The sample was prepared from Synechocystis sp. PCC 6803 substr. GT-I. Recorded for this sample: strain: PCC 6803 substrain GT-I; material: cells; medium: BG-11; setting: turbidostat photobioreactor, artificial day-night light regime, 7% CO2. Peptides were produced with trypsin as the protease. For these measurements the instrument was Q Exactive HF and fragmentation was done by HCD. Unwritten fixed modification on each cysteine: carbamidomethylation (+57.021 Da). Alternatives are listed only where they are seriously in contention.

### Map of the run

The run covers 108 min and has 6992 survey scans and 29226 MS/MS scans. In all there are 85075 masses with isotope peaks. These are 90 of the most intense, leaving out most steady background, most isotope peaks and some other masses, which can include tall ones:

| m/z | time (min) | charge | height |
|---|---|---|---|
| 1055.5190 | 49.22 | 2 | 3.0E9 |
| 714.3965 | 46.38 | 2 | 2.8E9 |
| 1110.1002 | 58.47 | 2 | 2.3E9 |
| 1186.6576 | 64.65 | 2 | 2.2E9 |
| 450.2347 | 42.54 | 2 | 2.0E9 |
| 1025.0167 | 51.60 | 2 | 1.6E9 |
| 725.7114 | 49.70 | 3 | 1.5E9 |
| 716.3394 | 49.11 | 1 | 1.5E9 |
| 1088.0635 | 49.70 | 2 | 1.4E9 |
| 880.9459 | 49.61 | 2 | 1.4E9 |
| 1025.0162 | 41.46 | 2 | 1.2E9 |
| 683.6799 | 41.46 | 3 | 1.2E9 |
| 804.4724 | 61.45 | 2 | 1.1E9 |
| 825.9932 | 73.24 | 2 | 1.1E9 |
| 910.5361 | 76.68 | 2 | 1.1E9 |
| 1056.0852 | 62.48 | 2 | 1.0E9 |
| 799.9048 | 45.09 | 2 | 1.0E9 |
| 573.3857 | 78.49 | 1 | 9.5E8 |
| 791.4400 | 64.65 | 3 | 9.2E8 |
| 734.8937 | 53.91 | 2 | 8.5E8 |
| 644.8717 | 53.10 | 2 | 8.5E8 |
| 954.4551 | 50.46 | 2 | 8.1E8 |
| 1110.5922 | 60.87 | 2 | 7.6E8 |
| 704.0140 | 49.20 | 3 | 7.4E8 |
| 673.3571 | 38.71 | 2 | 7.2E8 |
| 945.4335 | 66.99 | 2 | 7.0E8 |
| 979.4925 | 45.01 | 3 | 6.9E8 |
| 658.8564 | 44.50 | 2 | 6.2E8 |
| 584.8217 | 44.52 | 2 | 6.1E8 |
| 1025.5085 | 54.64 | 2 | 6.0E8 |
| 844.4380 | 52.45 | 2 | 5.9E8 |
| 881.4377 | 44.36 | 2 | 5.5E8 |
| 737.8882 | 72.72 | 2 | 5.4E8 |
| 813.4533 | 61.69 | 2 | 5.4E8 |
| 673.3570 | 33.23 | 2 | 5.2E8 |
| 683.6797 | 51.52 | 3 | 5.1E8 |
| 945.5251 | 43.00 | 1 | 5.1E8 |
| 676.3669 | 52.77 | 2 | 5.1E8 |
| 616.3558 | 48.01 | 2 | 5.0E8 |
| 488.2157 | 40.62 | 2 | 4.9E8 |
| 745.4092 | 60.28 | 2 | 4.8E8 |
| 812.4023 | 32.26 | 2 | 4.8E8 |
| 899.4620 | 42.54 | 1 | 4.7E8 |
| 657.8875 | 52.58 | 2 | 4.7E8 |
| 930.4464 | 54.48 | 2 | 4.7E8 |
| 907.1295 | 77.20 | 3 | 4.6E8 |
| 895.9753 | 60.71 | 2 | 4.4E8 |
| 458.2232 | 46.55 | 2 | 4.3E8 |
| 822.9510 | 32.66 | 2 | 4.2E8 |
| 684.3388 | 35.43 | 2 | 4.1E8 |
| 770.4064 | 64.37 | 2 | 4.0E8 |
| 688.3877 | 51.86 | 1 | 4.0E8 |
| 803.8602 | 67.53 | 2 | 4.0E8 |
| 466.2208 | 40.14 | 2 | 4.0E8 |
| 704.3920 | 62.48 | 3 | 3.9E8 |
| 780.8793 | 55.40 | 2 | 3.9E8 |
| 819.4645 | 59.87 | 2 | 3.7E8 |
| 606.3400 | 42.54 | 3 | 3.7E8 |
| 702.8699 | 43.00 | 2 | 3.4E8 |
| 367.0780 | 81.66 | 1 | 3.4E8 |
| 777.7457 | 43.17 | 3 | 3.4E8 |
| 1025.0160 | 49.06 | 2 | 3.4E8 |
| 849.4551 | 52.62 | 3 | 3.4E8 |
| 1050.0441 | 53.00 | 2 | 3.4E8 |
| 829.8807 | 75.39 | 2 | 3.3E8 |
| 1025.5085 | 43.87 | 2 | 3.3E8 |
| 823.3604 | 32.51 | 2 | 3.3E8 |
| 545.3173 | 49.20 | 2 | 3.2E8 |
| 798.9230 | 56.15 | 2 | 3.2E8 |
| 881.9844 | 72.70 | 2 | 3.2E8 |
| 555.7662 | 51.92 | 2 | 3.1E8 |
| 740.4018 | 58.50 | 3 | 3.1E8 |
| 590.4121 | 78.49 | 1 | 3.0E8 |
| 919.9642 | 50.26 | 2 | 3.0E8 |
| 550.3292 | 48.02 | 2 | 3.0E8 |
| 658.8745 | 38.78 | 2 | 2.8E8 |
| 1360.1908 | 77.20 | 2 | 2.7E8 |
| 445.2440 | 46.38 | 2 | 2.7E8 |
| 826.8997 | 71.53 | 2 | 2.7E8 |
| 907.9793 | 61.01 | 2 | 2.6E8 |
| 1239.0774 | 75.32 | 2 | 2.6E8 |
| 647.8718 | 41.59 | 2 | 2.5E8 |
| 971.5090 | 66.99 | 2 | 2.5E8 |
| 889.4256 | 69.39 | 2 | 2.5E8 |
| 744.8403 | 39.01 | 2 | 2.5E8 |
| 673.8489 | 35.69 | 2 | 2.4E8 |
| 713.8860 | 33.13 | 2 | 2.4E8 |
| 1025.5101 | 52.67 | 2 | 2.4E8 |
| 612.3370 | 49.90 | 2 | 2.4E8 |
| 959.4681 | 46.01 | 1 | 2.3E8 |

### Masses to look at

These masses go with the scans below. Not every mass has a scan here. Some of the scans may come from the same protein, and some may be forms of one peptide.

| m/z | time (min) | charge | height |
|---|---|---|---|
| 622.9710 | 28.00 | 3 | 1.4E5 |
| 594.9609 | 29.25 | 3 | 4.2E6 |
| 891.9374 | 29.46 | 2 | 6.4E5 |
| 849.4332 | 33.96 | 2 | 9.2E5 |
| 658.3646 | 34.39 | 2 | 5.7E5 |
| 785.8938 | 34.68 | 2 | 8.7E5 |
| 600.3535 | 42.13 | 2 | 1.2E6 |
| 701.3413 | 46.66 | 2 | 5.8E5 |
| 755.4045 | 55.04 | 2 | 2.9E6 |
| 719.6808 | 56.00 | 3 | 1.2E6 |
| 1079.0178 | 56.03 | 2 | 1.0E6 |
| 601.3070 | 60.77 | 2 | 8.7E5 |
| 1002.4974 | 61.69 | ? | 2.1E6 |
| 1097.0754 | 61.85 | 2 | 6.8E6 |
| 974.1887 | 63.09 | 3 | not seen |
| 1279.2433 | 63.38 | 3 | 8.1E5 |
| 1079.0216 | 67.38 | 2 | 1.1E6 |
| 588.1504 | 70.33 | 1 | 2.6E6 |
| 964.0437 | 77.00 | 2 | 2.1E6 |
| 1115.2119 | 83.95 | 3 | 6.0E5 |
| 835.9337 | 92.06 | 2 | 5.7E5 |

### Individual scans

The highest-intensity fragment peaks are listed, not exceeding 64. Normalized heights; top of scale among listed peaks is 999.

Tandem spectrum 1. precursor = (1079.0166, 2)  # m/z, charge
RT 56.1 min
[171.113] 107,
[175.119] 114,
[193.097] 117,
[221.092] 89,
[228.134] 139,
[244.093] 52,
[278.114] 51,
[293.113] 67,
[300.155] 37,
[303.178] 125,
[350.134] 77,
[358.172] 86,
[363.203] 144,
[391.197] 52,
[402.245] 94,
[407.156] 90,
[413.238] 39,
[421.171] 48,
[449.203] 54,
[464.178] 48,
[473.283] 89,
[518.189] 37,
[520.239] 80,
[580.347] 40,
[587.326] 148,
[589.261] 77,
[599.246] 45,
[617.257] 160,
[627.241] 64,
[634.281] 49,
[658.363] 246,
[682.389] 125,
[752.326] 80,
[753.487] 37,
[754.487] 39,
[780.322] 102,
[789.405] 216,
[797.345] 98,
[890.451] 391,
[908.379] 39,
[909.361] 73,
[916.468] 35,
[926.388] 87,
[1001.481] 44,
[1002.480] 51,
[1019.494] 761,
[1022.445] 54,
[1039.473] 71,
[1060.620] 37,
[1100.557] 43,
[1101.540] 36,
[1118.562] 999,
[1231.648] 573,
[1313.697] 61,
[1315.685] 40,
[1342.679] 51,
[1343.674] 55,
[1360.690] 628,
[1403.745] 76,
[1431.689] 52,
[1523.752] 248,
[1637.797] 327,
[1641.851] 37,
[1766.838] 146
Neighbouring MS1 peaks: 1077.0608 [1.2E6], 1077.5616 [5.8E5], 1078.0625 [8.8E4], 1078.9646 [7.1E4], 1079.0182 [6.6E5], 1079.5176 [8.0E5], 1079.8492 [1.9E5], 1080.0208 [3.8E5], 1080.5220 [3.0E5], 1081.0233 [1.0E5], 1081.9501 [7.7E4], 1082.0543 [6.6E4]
Ranking:
1) AVGYENYEIVETMANAVQR | 99%
Source protein: UDP-N-acetylmuramoylalanine--D-glutamate ligase (murD, P73668)
Assigned peaks: y1+ 175.119, y2+ 303.178, y3+ 402.245, y4+ 473.283, y5+ 587.326, y6+ 658.363, y7+ 789.405, y8+ 890.451, y9+ 1019.494, y10+ 1118.562, y11+ 1231.648, y12+ 1360.690, y13+ 1523.752, y14+ 1637.797, y15+ 1766.838, b2+ 171.113, b3+ 228.134, b4+ 391.197, b5+ 520.239, b6+ 634.281, b7+ 797.345, b8+ 926.388, b9+ 1039.473, y9-H2O+ 1001.481, y10-H2O+ 1100.557, y10-NH3+ 1101.540, y12-H2O+ 1342.679, y12-NH3+ 1343.674, b6-NH3+ 617.257, b7-NH3+ 780.322, b8-H2O+ 908.379, b8-NH3+ 909.361, b9-NH3+ 1022.445, a4+ 363.203, int GY-CO 193.097, int GY 221.092, int EN 244.093, int NY 278.114, int YE 293.113, int GYE 350.134, int YEN 407.156, int VGYE 449.203, int GYEN 464.178, y9-H2O+ iso1 1002.480

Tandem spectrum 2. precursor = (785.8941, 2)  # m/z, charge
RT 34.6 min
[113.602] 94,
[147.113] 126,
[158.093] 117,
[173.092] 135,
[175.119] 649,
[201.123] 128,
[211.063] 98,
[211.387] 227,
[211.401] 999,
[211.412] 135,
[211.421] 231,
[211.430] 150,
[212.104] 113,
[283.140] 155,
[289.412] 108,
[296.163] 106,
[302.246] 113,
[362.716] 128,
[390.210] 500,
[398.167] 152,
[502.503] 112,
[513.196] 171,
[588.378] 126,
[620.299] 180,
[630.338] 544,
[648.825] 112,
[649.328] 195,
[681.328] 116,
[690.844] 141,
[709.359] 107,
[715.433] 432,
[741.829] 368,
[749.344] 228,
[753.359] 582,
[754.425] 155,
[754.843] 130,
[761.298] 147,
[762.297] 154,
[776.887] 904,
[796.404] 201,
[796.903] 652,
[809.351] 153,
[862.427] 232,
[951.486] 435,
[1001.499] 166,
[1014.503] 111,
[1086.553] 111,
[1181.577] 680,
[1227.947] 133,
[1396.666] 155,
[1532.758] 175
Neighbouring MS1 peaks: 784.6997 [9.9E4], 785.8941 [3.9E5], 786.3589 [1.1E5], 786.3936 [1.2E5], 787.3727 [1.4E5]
Ranking:
1) [-17.0265]-QAEIQRLETEQSR | 99%
Source protein: HlyD family of secretion proteins (hlyD, P74175)
Assigned peaks: y1+ 175.119, y3+ 390.210, y5+ 620.299, y6+ 749.344, y7+ 862.427, y10++ 630.338, b6+ 709.359, b8+ 951.486, b10+ 1181.577, b12+ 1396.666, y1-NH3+ 158.093, y8-NH3+ 1001.499, parent-H2O++ 776.887

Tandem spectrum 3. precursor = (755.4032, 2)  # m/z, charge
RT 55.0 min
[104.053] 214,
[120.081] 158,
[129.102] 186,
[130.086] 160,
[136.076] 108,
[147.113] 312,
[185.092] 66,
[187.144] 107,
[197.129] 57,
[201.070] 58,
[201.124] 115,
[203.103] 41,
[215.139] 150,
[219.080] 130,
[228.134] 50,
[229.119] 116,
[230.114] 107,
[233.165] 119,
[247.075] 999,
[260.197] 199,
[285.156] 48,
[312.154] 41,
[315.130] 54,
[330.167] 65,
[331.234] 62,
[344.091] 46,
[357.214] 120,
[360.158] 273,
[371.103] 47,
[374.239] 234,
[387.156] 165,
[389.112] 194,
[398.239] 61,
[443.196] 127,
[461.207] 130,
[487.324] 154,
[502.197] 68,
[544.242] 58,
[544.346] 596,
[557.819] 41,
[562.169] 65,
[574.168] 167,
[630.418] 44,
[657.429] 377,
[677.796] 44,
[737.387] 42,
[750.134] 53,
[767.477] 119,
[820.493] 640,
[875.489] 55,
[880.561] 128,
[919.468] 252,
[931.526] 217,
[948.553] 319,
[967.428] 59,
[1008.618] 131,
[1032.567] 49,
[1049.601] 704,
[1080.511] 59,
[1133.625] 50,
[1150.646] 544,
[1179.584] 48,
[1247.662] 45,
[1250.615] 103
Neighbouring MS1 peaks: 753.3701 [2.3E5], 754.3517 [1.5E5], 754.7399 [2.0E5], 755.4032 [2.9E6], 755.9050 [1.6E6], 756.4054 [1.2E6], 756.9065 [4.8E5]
Ranking:
1) MDLTTQYLGLNLK | 99%
Source protein: Sll0744 protein (sll0744, Q55989)
Assigned peaks: y1+ 147.113, y2+ 260.197, y3+ 374.239, y4+ 487.324, y5+ 544.346, y6+ 657.429, y7+ 820.493, y8+ 948.553, y9+ 1049.601, y10+ 1150.646, b2+ 247.075, b3+ 360.158, b4+ 461.207, b11+ 1250.615, y1-H2O+ 129.102, y1-NH3+ 130.086, y3-NH3+ 357.214, y8-NH3+ 931.526, y9-NH3+ 1032.567, y10-NH3+ 1133.625, b4-H2O+ 443.196, b5-H2O+ 544.242, a2+ 219.080, int TT-H2O 185.092, int LT-CO 187.144, int LT-H2O 197.129, int DL-CO 201.124, int TT 203.103, int LT 215.139, int LN 228.134, int DL 229.119, int TQ 230.114, int GLN 285.156, int DLT-H2O 312.154, int DLT 330.167, int LGLN 398.239, M immonium 104.053, Y immonium 136.076

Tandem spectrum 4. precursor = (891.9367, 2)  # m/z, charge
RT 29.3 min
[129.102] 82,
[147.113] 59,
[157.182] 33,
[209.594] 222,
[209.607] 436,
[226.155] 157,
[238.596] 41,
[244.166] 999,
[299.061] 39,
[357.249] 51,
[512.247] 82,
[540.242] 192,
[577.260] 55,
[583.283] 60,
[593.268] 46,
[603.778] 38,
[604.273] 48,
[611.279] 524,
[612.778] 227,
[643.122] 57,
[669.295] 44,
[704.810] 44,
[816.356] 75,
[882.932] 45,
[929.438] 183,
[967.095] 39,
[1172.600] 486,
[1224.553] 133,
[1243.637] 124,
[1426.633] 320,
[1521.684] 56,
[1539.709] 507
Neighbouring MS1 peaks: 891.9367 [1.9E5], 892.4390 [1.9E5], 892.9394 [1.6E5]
Ranking:
1) STVDHAPQTSEAMAIPK | 90%
Source protein: 47 kD protein (slr0609, P74756)
Assigned peaks: y1+ 147.113, y2+ 244.166, y3+ 357.249, y11+ 1172.600, y12+ 1243.637, b5+ 540.242, b6+ 611.279, b11++ 577.260, b12+ 1224.553, b12++ 612.778, b14+ 1426.633, b15+ 1539.709, y1-H2O+ 129.102, y2-H2O+ 226.155, b6-H2O+ 593.268, b12-H2O++ 603.778, b13-H2O++ 669.295, b14-H2O++ 704.810, a5+ 512.247, a6+ 583.283, parent-H2O++ 882.932

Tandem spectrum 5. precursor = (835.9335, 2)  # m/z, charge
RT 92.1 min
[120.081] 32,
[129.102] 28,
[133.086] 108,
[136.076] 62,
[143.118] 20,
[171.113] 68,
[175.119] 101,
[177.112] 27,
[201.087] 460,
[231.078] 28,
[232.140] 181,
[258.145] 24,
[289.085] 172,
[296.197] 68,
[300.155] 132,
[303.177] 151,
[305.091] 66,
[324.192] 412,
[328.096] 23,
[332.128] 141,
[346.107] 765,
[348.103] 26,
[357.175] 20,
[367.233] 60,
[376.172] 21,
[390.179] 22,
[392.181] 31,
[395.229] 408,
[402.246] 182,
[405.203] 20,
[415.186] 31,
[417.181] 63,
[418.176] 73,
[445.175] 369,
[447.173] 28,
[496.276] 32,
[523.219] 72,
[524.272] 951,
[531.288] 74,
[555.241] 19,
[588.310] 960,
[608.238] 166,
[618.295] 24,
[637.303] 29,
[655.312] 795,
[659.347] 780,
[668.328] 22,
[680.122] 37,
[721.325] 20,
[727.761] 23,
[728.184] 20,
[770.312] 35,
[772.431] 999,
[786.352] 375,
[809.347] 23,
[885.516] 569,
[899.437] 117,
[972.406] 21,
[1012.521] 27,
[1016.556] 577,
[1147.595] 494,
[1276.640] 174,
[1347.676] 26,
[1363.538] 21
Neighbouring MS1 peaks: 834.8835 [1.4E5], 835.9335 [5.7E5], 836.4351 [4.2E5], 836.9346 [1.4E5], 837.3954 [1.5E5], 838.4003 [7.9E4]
Ranking:
1) [-17.0265]-QLVAEMMILAGEVAGR | 99%
Source protein: Uncharacterized ribonuclease sll1290 (sll1290, P73177)
Assigned peaks: y1+ 175.119, y2+ 232.140, y3+ 303.177, y4+ 402.246, y5+ 531.288, y6+ 588.310, y7+ 659.347, y8+ 772.431, y9+ 885.516, y10+ 1016.556, y11+ 1147.595, y12+ 1276.640, y13+ 1347.676, b3+ 324.192, b4+ 395.229, b5+ 524.272, b6+ 655.312, b7+ 786.352, b8+ 899.437, b9+ 1012.521, b6-H2O+ 637.303, a3+ 296.197, a4+ 367.233, a5+ 496.276, int VA-CO 143.118, int VA 171.113, int AE 201.087, int VAE 300.155, int AEM 332.128, int AGEV 357.175, int MMI 376.172

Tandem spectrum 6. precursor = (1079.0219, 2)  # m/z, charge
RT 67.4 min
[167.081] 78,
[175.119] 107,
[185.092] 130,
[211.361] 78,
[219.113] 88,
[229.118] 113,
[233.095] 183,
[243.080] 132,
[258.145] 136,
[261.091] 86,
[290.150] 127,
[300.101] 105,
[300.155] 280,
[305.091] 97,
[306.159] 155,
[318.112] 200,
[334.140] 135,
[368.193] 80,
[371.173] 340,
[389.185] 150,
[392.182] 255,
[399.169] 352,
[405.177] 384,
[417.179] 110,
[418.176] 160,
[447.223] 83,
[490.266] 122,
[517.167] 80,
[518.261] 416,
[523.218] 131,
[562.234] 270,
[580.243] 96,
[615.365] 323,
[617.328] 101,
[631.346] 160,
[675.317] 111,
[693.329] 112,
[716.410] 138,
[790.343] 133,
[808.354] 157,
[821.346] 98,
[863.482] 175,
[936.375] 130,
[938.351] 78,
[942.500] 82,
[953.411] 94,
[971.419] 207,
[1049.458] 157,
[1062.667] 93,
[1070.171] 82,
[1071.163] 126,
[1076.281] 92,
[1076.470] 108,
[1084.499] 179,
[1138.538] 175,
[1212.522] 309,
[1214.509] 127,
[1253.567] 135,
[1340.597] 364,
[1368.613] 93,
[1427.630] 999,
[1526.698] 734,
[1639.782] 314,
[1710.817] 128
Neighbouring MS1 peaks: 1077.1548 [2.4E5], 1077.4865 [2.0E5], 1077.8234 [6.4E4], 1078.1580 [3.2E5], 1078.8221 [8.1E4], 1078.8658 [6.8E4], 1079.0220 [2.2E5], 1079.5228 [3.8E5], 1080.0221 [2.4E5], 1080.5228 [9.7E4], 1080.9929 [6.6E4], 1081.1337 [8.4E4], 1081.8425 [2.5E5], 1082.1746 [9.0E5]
Ranking:
1) LDAFAIVSSDCDFTPLVMR | 99%
Source protein: Slr1870 protein (slr1870, P73622)
Assigned peaks: y1+ 175.119, y2+ 306.159, y5+ 615.365, y6+ 716.410, y7+ 863.482, y9+ 1138.538, y10+ 1253.567, y11+ 1340.597, y12+ 1427.630, y13+ 1526.698, y14+ 1639.782, y15+ 1710.817, b2+ 229.118, b3+ 300.155, b4+ 447.223, b5+ 518.261, b6+ 631.346, a5+ 490.266, int AF 219.113, int AFA 290.150, int DAF 334.140, int DAFA 405.177

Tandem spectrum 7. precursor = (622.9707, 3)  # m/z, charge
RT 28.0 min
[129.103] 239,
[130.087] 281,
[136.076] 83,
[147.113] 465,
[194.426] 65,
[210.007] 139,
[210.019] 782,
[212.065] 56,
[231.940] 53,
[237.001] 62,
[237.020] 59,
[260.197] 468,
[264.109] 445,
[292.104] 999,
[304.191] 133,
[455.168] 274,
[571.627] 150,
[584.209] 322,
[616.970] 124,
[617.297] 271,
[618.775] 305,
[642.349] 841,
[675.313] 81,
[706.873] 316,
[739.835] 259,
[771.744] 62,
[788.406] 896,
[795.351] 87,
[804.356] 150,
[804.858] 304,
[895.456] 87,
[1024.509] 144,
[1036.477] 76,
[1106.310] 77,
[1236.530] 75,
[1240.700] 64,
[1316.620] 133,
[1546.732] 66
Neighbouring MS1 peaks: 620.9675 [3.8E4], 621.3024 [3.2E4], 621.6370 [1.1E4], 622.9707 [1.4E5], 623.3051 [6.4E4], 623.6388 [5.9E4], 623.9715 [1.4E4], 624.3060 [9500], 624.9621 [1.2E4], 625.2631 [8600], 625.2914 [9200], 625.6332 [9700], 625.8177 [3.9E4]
Ranking:
1) GN[-17.0265]HYEPRPSSQIEEIK | 70%
Source protein: Uncharacterized ribonuclease sll1290 (sll1290, P73177), if the peptide is right
Assigned peaks: y1+ 147.113, y2+ 260.197, y11++ 642.349, y12++ 706.873, y13++ 788.406, y14+++ 571.627, b3+ 292.104, b4+ 455.168, b5+ 584.209, b11+ 1236.530, b11++ 618.775, b12++ 675.313, b13++ 739.835, b14++ 804.356, y1-H2O+ 129.103, y1-NH3+ 130.087, b14-H2O++ 795.351, a3+ 264.109, parent-H2O+++ 616.970, parent-NH3+++ 617.297, Y immonium 136.076

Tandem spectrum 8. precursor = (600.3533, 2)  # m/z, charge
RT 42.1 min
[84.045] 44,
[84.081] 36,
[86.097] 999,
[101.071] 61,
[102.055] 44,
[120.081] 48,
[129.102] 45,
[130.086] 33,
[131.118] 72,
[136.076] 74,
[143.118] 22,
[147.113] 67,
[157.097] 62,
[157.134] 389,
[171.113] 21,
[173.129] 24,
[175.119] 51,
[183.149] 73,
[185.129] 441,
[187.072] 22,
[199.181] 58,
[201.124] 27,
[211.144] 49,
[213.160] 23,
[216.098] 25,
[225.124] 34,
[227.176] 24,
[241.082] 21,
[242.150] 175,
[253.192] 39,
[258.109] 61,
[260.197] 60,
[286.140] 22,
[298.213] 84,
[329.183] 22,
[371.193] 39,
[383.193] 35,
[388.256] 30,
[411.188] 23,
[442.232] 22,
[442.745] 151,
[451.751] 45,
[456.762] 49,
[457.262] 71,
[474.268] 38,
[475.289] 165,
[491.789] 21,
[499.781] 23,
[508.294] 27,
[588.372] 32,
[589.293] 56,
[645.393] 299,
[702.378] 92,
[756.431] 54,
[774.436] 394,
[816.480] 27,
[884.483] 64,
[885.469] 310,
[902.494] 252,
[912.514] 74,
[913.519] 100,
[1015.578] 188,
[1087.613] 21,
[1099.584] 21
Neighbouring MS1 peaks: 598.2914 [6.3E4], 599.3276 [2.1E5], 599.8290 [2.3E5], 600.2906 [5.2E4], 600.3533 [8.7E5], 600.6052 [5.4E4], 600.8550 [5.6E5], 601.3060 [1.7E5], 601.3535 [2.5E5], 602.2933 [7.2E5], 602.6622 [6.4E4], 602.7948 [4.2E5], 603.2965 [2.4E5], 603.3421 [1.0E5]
Ranking:
1) ALIQEGLSQLK | 99%
Source protein: Sll6060 protein (sll6060, Q6YRU4)
Assigned peaks: y1+ 147.113, y2+ 260.197, y3+ 388.256, y4+ 475.289, y5+ 588.372, y6+ 645.393, y7+ 774.436, y8+ 902.494, y8++ 451.751, y9+ 1015.578, y9++ 508.294, b2+ 185.129, b3+ 298.213, y1-H2O+ 129.102, y1-NH3+ 130.086, y7-H2O+ 756.431, y8-H2O+ 884.483, y8-NH3+ 885.469, y8-H2O++ 442.745, y9-NH3++ 499.781, a2+ 157.134, int GL-CO 143.118, int GL 171.113, int LS-CO 173.129, int EG 187.072, int LI-CO 199.181, int LS 201.124, int SQ 216.098, int LI 227.176, int IQ 242.150, int QE 258.109, int LSQ 329.183, int IQE 371.193, E-H2O immonium 84.045, K-NH3 immonium 84.081, L/I immonium 86.097, Q immonium 101.071, E immonium 102.055

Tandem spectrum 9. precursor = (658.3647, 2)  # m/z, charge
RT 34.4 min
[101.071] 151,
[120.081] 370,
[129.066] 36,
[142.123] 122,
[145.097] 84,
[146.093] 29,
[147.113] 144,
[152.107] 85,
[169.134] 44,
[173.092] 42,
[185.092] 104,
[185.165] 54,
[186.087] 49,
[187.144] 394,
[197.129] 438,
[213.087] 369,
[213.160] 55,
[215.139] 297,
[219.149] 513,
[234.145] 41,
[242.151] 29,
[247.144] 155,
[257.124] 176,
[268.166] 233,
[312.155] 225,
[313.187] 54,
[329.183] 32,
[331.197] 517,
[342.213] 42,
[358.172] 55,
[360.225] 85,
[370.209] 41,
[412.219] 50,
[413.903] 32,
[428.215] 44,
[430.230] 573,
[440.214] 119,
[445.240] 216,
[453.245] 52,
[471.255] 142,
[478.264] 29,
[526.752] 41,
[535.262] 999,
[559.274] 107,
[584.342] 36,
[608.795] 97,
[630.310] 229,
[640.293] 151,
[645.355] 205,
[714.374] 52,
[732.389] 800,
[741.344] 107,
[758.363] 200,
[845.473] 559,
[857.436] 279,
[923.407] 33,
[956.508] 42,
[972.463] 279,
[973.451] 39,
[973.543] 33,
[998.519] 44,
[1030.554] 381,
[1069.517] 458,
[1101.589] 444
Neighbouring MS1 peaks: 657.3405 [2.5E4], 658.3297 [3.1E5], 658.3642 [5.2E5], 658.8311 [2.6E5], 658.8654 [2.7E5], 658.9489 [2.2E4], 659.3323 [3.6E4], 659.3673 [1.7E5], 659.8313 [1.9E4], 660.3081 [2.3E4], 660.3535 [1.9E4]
Ranking:
1) LTAGQISSLNPSK | 99%
Source protein: Phytochrome-like protein Cph1 (cph1, Q55168)
Assigned peaks: y1+ 147.113, y2+ 234.145, y3+ 331.197, y4+ 445.240, y6+ 645.355, y7+ 732.389, y8+ 845.473, y10+ 1030.554, y11+ 1101.589, b2+ 215.139, b5+ 471.255, b6+ 584.342, y3-H2O+ 313.187, y4-NH3+ 428.215, y7-H2O+ 714.374, y9-NH3+ 956.508, y9-H2O++ 478.264, b2-H2O+ 197.129, b3-H2O+ 268.166, b5-H2O+ 453.245, a2+ 187.144, int AG 129.066, int TA-CO 145.097, int TA 173.092, int PS 185.092, int GQ 186.087, int QI 242.151, int AGQ 257.124, int QIS 329.183, int TAGQ 358.172, int AGQI 370.209, int SLNP 412.219, Q immonium 101.071
Likely co-fragmented peptide: VFPDVQAEPGEK/2 at m/z 658.33, with b2+ 247.144, y4+ 430.230, y5+ 559.274, y6+ 630.310, y7+ 758.363, y8+ 857.436, y9+ 972.463, y10+ 1069.517

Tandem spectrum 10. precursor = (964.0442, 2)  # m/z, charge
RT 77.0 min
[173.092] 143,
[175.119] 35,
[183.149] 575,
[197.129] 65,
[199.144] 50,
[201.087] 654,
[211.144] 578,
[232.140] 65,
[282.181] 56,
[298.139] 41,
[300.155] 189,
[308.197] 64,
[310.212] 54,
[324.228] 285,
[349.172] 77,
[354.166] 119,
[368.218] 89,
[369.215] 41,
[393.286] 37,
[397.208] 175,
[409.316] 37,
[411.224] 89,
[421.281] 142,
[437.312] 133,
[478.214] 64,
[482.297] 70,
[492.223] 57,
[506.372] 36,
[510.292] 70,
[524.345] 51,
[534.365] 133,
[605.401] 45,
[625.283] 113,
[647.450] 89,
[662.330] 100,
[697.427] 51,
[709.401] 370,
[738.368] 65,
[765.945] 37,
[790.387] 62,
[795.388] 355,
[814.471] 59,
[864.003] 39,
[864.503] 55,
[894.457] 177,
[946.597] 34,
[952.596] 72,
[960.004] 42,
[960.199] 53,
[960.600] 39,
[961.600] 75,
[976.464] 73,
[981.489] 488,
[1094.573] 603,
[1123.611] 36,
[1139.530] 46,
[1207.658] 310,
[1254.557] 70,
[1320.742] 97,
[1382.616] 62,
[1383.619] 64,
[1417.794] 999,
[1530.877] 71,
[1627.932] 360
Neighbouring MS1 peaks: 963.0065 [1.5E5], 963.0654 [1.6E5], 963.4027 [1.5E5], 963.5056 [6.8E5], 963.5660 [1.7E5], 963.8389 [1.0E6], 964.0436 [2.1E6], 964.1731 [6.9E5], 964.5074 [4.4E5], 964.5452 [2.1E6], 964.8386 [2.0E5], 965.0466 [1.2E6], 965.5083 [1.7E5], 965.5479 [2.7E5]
Ranking:
1) AEVPLPLILSVGLFESDK | 99%
Source protein: 47 kD protein (slr0609, P74756)
Assigned peaks: y3+ 349.172, y4+ 478.214, y5+ 625.283, y6+ 738.368, y7+ 795.388, y8+ 894.457, y9+ 981.489, y10+ 1094.573, y11+ 1207.658, y12+ 1320.742, y13+ 1417.794, y13++ 709.401, y14+ 1530.877, y14++ 765.945, y15+ 1627.932, y15++ 814.471, y16++ 864.003, b2+ 201.087, b3+ 300.155, b4+ 397.208, b5+ 510.292, b9+ 946.597, a2+ 173.092, a4+ 369.215, a5+ 482.297, int PL-CO 183.149, int VP 197.129, int PL 211.144, int PLP 308.197, int VPL 310.212, int LPL 324.228, int PLPL 421.281, int LPLI 437.312, int PLILS 524.345, int PLPLI 534.365, int PLPLIL 647.450, y16++ iso1 864.503
Likely co-fragmented peptide: VVVTGLGAITPIGNTLQDYWQGLMEGR/3 at m/z 963.50, with y1+ 175.119, b2+ 199.144, y2+ 232.140, y4+ 492.223, y6+ 662.330, b8+ 697.427, y7+ 790.387, y8+ 976.464, y9+ 1139.530, y10+ 1254.557, y11+ 1382.616

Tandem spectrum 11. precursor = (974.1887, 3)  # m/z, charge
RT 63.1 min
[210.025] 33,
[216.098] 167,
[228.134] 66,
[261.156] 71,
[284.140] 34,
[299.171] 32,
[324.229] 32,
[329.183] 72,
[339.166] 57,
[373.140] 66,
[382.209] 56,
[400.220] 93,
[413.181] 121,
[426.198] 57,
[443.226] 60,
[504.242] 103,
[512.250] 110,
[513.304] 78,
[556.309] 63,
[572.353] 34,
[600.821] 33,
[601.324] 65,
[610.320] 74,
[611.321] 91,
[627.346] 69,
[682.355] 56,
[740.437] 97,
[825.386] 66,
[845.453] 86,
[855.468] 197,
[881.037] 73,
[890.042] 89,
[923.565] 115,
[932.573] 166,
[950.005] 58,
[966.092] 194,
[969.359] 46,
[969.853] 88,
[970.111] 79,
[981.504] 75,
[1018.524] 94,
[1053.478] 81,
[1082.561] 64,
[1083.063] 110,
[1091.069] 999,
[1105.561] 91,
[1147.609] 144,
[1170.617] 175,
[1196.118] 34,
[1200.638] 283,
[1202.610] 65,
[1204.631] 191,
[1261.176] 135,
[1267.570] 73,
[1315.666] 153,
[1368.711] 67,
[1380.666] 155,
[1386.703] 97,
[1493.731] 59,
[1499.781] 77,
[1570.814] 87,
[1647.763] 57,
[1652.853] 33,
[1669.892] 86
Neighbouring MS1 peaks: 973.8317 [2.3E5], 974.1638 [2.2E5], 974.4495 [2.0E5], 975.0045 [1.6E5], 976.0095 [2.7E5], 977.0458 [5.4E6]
Ranking:
1) AISQLNLPWEVVALAN[+0.9840]NRAELINENK | 98%
Source protein: HlyD family of secretion proteins (hlyD, P74175)
Assigned peaks: y2+ 261.156, y4+ 504.242, y10+ 1200.638, y10++ 600.821, y11+ 1315.666, y12+ 1386.703, y13+ 1499.781, y14+ 1570.814, y15+ 1669.892, y19++ 1091.069, y20++ 1147.609, y21++ 1204.631, y22++ 1261.176, y24++ 1368.711, b4+ 400.220, b5+ 513.304, b6+ 627.346, b7+ 740.437, y15-NH3+ 1652.853, y19-NH3++ 1082.561, y21-NH3++ 1196.118, b4-H2O+ 382.209, b6-NH3+ 610.320, int SQ 216.098, int LN 228.134, int PW 284.140, int ISQ 329.183, int PWE 413.181, int SQLN 443.226, int PWEV 512.250, int PWEVV 611.321, int PWEVVA 682.355, y19-NH3++ iso1 1083.063

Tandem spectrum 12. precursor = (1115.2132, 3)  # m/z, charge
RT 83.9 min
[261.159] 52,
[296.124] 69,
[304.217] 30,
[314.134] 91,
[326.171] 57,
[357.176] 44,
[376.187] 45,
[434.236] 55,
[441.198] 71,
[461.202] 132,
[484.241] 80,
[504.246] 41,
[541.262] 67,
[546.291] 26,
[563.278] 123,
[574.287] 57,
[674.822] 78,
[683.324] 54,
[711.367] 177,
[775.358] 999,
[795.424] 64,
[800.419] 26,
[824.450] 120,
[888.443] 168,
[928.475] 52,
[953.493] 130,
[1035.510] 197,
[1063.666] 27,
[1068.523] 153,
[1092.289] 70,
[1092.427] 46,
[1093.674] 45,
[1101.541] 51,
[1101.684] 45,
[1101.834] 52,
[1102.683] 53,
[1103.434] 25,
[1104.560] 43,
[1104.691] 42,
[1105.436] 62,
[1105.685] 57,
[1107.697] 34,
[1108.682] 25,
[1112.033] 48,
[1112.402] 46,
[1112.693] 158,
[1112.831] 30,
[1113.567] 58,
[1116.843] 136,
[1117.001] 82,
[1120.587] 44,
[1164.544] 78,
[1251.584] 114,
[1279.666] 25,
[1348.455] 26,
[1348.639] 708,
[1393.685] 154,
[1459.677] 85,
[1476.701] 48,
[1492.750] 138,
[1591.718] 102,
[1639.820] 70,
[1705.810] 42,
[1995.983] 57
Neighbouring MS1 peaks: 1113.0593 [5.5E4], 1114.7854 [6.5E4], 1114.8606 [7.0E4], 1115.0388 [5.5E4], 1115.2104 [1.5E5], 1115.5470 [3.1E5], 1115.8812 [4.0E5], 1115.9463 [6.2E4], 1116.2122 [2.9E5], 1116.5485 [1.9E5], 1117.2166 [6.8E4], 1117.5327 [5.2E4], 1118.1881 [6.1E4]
Ranking:
1) TGDPLGGLLEDPLDVFLDQPSEFIPDEATSR | 99%
Source protein: Sll0169 protein (sll0169, Q55559)
Assigned peaks: y4+ 434.236, y5+ 563.278, y7+ 775.358, y8+ 888.443, y9+ 1035.510, y10+ 1164.544, y11+ 1251.584, y12+ 1348.639, y12++ 674.822, y13+ 1476.701, y14+ 1591.718, b5+ 484.241, b6+ 541.262, b8+ 711.367, b9+ 824.450, b10+ 953.493, b11+ 1068.523, b14+ 1393.685, b15+ 1492.750, b16+ 1639.820, b19+ 1995.983, y13-NH3+ 1459.677, int FL 261.159, int PSE-H2O 296.124, int PSE 314.134, int DPL 326.171, int LDQ 357.176, int FLD 376.187, int DPLD 441.198, int PSEF 461.202, int FLDQ 504.246, int PSEFI 574.287

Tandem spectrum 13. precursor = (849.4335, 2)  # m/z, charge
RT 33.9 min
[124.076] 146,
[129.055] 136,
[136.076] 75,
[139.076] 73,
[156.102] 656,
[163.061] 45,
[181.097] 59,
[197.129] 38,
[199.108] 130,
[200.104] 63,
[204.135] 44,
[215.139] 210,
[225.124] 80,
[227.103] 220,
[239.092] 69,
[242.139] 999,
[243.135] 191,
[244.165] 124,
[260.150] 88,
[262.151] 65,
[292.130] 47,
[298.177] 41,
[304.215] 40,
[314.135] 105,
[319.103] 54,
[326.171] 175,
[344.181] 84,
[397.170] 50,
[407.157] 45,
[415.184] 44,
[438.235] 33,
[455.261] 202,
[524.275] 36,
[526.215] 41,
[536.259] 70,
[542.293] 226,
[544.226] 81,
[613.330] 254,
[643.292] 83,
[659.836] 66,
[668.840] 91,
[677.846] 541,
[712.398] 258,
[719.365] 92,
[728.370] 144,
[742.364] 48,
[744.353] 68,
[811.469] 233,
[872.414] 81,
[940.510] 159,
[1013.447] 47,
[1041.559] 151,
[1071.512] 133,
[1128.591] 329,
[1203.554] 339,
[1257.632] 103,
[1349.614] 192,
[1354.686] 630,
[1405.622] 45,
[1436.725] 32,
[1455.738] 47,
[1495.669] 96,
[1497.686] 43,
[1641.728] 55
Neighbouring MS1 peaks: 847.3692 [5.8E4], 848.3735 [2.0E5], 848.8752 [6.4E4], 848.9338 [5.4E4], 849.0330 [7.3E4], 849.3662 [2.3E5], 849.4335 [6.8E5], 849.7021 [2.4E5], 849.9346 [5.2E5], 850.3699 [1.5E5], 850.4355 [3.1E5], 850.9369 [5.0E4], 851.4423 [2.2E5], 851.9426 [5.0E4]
Ranking:
1) ELTPESTEVVASPNPK | 99%
Source protein: Histidinol-phosphatase (suhB, P73806)
Assigned peaks: y2+ 244.165, y4+ 455.261, y5+ 542.293, y6+ 613.330, y7+ 712.398, y8+ 811.469, y9+ 940.510, y10+ 1041.559, y11+ 1128.591, y12+ 1257.632, y13+ 1354.686, y13++ 677.846, y14+ 1455.738, y14++ 728.370, b2+ 243.135, b3+ 344.181, y4-NH3+ 438.235, y13-H2O++ 668.840, y14-H2O++ 719.365, b2-H2O+ 225.124, b3-H2O+ 326.171, a2+ 215.139, int TP-H2O 181.097, int TP 199.108, int PE 227.103, int PES 314.135, int TPES 415.184, int PESTE 544.226, int PESTEV 643.292

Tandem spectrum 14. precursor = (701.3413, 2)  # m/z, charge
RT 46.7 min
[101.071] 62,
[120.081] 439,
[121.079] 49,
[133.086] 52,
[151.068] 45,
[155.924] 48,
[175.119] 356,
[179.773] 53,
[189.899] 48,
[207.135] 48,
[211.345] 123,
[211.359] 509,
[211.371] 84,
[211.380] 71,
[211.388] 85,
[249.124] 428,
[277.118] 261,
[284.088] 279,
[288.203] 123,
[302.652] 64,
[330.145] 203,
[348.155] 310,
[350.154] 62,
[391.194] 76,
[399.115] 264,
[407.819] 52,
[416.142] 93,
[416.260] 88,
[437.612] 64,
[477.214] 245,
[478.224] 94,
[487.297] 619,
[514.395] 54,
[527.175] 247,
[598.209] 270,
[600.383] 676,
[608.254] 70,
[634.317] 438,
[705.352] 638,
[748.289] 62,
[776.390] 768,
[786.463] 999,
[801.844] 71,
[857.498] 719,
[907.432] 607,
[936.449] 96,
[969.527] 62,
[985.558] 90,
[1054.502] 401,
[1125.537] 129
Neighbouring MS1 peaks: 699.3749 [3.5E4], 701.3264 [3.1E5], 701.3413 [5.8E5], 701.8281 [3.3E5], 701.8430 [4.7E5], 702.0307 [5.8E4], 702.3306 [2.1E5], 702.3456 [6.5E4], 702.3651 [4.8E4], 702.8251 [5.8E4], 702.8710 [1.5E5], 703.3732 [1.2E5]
Ranking:
1) EGDDQAWLAQIR | 99%
Source protein: UDP-N-acetylmuramoylalanine--D-glutamate ligase (murD, P73668)
Assigned peaks: y1+ 175.119, y2+ 288.203, y3+ 416.260, y4+ 487.297, y5+ 600.383, y6+ 786.463, y7+ 857.498, y8+ 985.558, b3-H2O+ 284.088, b4-H2O+ 399.115, b5-H2O+ 527.175, b6-H2O+ 598.209, int GDDQ 416.142, Q immonium 101.071

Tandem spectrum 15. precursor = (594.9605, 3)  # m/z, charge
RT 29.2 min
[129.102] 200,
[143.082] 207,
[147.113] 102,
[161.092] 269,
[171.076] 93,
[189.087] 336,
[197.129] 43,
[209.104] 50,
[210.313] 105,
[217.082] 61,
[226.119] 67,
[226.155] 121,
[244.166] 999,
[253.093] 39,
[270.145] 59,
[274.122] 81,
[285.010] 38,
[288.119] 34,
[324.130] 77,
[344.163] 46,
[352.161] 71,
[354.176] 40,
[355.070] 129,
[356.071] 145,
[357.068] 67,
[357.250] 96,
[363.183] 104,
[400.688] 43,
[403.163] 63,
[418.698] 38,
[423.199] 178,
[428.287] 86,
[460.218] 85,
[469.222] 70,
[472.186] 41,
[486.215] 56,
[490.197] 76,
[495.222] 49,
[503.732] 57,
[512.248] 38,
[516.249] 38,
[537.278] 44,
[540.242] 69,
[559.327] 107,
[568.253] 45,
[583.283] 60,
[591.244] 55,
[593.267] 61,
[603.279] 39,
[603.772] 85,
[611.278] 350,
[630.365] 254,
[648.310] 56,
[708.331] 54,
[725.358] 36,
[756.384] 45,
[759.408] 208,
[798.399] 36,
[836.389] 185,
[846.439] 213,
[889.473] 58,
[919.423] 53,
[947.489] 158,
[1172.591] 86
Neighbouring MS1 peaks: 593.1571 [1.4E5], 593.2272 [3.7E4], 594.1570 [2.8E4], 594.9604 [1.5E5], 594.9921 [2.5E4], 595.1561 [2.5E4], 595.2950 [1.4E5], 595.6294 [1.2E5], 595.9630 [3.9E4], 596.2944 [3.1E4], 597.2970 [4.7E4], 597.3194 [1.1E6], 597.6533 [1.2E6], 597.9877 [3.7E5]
The same neutral mass as scan 4, in a different charge state and at about the same time. Recurring here: scan 4's b5+, b6+, y1+, y2+, y3+ and y11+.
Ranking:
1) STVDHAPQTSEAMAIPK | 99%
Source protein: 47 kD protein (slr0609, P74756)
Assigned peaks: y1+ 147.113, y2+ 244.166, y3+ 357.250, y4+ 428.287, y5+ 559.327, y6+ 630.365, y7+ 759.408, y8+ 846.439, y9+ 947.489, y11+ 1172.591, b2+ 189.087, b5+ 540.242, b6+ 611.278, b7+ 708.331, b8+ 836.389, b8++ 418.698, b9++ 469.222, y1-H2O+ 129.102, y2-H2O+ 226.155, b2-H2O+ 171.076, b3-H2O+ 270.145, b6-H2O+ 593.267, b9-H2O+ 919.423, b9-H2O++ 460.218, b10-H2O++ 503.732, b11-H2O++ 568.253, b12-H2O++ 603.772, a2+ 161.092, a5+ 512.248, a6+ 583.283, int HA 209.104, int SE 217.082, int PQ 226.119, int DH 253.093, int AMA 274.122, int SEA 288.119, int DHA 324.130, int VDH 352.161, int EAMA 403.163, int VDHA 423.199

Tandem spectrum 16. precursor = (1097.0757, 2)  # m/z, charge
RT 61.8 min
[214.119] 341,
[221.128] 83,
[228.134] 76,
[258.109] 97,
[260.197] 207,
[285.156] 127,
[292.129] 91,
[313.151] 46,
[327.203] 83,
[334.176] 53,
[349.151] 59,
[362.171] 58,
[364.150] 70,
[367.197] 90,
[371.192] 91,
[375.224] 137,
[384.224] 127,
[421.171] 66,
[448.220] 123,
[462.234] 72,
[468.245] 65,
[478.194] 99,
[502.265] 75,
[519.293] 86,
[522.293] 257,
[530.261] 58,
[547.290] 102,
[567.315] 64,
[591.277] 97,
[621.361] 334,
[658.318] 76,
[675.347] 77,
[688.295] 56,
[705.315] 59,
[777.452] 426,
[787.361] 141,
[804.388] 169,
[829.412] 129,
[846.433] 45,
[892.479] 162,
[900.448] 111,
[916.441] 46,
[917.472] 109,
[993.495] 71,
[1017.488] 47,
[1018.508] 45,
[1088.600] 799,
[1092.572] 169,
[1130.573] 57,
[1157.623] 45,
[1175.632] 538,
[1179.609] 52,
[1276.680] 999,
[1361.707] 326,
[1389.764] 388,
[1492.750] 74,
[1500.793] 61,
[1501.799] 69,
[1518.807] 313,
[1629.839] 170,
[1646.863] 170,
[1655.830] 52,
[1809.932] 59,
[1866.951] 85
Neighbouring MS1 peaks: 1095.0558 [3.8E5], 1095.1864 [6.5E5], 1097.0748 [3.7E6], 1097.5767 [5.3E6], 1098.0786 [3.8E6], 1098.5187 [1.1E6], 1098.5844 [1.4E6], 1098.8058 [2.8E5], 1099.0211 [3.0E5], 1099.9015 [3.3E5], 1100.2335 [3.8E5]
Ranking:
1) VNLGYQEITSPVDGVVFDLK | 99%
Source protein: HlyD family of secretion proteins (hlyD, P74175)
Assigned peaks: y2+ 260.197, y3+ 375.224, y4+ 522.293, y5+ 621.361, y7+ 777.452, y8+ 892.479, y10+ 1088.600, y11+ 1175.632, y12+ 1276.680, y13+ 1389.764, y14+ 1518.807, y15+ 1646.863, y16+ 1809.932, y17+ 1866.951, b2+ 214.119, b3+ 327.203, b4+ 384.224, b5+ 547.290, b6+ 675.347, b7+ 804.388, b8+ 917.472, y11-H2O+ 1157.623, y14-H2O+ 1500.793, y15-NH3+ 1629.839, b4-NH3+ 367.197, b5-NH3+ 530.261, b6-NH3+ 658.318, b7-NH3+ 787.361, b8-NH3+ 900.448, a5+ 519.293, int NL 228.134, int QE 258.109, int NLG 285.156, int YQ 292.129, int LGY 334.176, int GYQ 349.151, int VFD 362.171, int QEI 371.192, int YQE 421.171, int NLGY 448.220, int LGYQ 462.234, int PVDGV 468.245, int GYQE 478.194, int PVDGVV 567.315, y14-H2O+ iso1 1501.799

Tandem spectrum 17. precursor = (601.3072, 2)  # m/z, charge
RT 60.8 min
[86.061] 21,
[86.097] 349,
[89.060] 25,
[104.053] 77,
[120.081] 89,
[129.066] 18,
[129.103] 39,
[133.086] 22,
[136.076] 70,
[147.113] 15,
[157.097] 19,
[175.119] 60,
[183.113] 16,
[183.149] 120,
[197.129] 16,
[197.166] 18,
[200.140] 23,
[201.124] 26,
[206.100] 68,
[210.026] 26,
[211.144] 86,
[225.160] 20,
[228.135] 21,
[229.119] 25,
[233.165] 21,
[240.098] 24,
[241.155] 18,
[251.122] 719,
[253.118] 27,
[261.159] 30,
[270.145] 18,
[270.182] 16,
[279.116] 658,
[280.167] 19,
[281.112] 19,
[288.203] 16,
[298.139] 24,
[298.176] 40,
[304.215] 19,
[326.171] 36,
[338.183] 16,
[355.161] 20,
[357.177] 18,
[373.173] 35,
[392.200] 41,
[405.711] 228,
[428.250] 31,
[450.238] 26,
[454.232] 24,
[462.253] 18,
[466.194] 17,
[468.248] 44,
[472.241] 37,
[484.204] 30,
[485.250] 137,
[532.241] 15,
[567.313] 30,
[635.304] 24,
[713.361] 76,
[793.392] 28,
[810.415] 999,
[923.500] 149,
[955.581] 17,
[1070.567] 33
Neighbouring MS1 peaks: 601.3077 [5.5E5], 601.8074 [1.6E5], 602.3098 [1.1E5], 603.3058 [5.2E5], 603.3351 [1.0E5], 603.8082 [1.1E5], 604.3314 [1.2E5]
Ranking:
1) MFIPLDFYR | 99%
Source protein: Sll0169 protein (sll0169, Q55559)
Assigned peaks: y1+ 175.119, y2+ 338.183, y3+ 485.250, y5+ 713.361, y6+ 810.415, y6++ 405.711, y7+ 923.500, y7++ 462.253, y8+ 1070.567, b2+ 279.116, b3+ 392.200, y6-NH3+ 793.392, a2+ 251.122, int IP-CO 183.149, int LD-CO 201.124, int IP 211.144, int LD 229.119, int FI-CO 233.165, int FI 261.159, int PLD 326.171, L/I immonium 86.097, M immonium 104.053, F immonium 120.081, Y immonium 136.076

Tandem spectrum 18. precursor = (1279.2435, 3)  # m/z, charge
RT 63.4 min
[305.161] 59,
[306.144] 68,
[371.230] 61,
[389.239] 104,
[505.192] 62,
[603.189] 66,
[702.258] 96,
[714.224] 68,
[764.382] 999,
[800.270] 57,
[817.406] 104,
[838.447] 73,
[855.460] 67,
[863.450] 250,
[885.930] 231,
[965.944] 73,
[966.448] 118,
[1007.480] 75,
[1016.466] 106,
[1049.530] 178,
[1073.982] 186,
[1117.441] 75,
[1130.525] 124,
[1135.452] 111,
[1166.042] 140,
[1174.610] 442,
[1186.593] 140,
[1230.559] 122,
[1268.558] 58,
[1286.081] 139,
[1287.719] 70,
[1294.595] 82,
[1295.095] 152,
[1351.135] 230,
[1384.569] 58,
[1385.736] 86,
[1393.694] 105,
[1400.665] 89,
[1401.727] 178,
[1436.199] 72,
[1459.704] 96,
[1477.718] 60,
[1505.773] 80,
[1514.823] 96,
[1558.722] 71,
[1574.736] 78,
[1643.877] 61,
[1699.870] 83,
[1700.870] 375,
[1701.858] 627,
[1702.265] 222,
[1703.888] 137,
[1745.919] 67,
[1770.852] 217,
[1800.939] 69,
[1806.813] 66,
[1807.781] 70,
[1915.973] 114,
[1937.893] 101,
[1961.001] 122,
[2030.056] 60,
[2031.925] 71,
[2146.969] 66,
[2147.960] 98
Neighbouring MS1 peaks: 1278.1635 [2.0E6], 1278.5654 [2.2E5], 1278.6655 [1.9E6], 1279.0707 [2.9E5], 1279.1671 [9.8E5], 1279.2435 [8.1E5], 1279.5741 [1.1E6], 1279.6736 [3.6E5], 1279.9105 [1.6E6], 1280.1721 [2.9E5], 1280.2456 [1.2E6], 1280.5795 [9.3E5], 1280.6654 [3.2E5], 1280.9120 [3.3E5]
Ranking:
1) AFSQN[+0.9840]GDDEAVIQEAIDTCPVDCIHWVPYDELK | 95%
Source protein: Ferredoxin (sll0662, Q55980)
Assigned peaks: y3+ 389.239, y6+ 764.382, y7+ 863.450, y8+ 1049.530, y9+ 1186.593, y11+ 1459.704, y12+ 1574.736, y14+ 1770.852, y14++ 885.930, y15++ 965.944, y16+ 2031.925, y16++ 1016.466, y17+ 2146.969, y17++ 1073.982, y18++ 1130.525, y19++ 1166.042, y20++ 1230.559, y21++ 1294.595, y22++ 1351.135, y23++ 1400.665, y24++ 1436.199, b3+ 306.144, b11+ 1135.452, y3-H2O+ 371.230, y21-NH3++ 1286.081, b11-H2O+ 1117.441, int PYDE 505.192, y15++ iso1 966.448, y21++ iso1 1295.095, y17+ iso1 2147.960

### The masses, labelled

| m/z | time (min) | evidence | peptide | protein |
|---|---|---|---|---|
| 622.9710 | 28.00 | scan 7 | GN[-17.0265]HYEPRPSSQIEEIK (uncertain) | sll1290, if the peptide is right |
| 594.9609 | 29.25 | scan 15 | STVDHAPQTSEAMAIPK | 47 kD protein (P74756) |
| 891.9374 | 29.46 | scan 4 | STVDHAPQTSEAMAIPK | 47 kD protein (P74756) |
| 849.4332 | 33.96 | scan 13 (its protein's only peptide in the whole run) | ELTPESTEVVASPNPK | suhB (rests on one peptide) |
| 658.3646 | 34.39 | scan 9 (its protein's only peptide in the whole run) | LTAGQISSLNPSK | cph1 (rests on one peptide) |
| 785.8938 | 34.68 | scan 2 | [-17.0265]-QAEIQRLETEQSR | hlyD |
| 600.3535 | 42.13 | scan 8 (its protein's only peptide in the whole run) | ALIQEGLSQLK | Sll6060 protein (Q6YRU4) (rests on one peptide) |
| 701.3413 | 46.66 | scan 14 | EGDDQAWLAQIR | murD |
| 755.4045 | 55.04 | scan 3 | MDLTTQYLGLNLK | Sll0744 protein (Q55989) |
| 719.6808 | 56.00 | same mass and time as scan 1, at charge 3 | AVGYENYEIVETMANAVQR | murD |
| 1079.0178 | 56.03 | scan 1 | AVGYENYEIVETMANAVQR | murD |
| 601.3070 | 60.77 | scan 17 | MFIPLDFYR | Sll0169 protein (Q55559) |
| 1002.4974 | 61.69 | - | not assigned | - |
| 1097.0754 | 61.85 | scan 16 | VNLGYQEITSPVDGVVFDLK | hlyD |
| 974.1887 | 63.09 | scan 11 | AISQLNLPWEVVALAN[+0.9840]NRAELINENK | hlyD |
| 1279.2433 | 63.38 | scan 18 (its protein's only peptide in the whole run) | AFSQN[+0.9840]GDDEAVIQEAIDTCPVDCIHWVPYDELK | Ferredoxin (Q55980) (rests on one peptide) |
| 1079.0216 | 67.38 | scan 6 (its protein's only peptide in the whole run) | LDAFAIVSSDCDFTPLVMR | Slr1870 protein (P73622) (rests on one peptide) |
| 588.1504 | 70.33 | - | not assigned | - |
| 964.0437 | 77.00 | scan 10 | AEVPLPLILSVGLFESDK | 47 kD protein (P74756) |
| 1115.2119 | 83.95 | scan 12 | TGDPLGGLLEDPLDVFLDQPSEFIPDEATSR | Sll0169 protein (Q55559) |
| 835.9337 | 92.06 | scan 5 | [-17.0265]-QLVAEMMILAGEVAGR | sll1290 |

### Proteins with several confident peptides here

- Scans 1 and 14: 2 peptides of UDP-N-acetylmuramoylalanine--D-glutamate ligase (murD, P73668). These scans cover residues 358-369 and 391-409 of its 452 residues.
- Scans 2, 11 and 16: 3 peptides of HlyD family of secretion proteins (hlyD, P74175). These scans cover residues 175-200, 349-361 and 425-444 of its 583 residues.
- Scans 4, 10 and 15: 2 peptides of 47 kD protein (slr0609, P74756). These scans cover residues 2-18 and 202-219 of its 383 residues.
- Scans 12 and 17: 2 peptides of Sll0169 protein (sll0169, Q55559). These scans cover residues 1-9 and 545-575 of its 714 residues.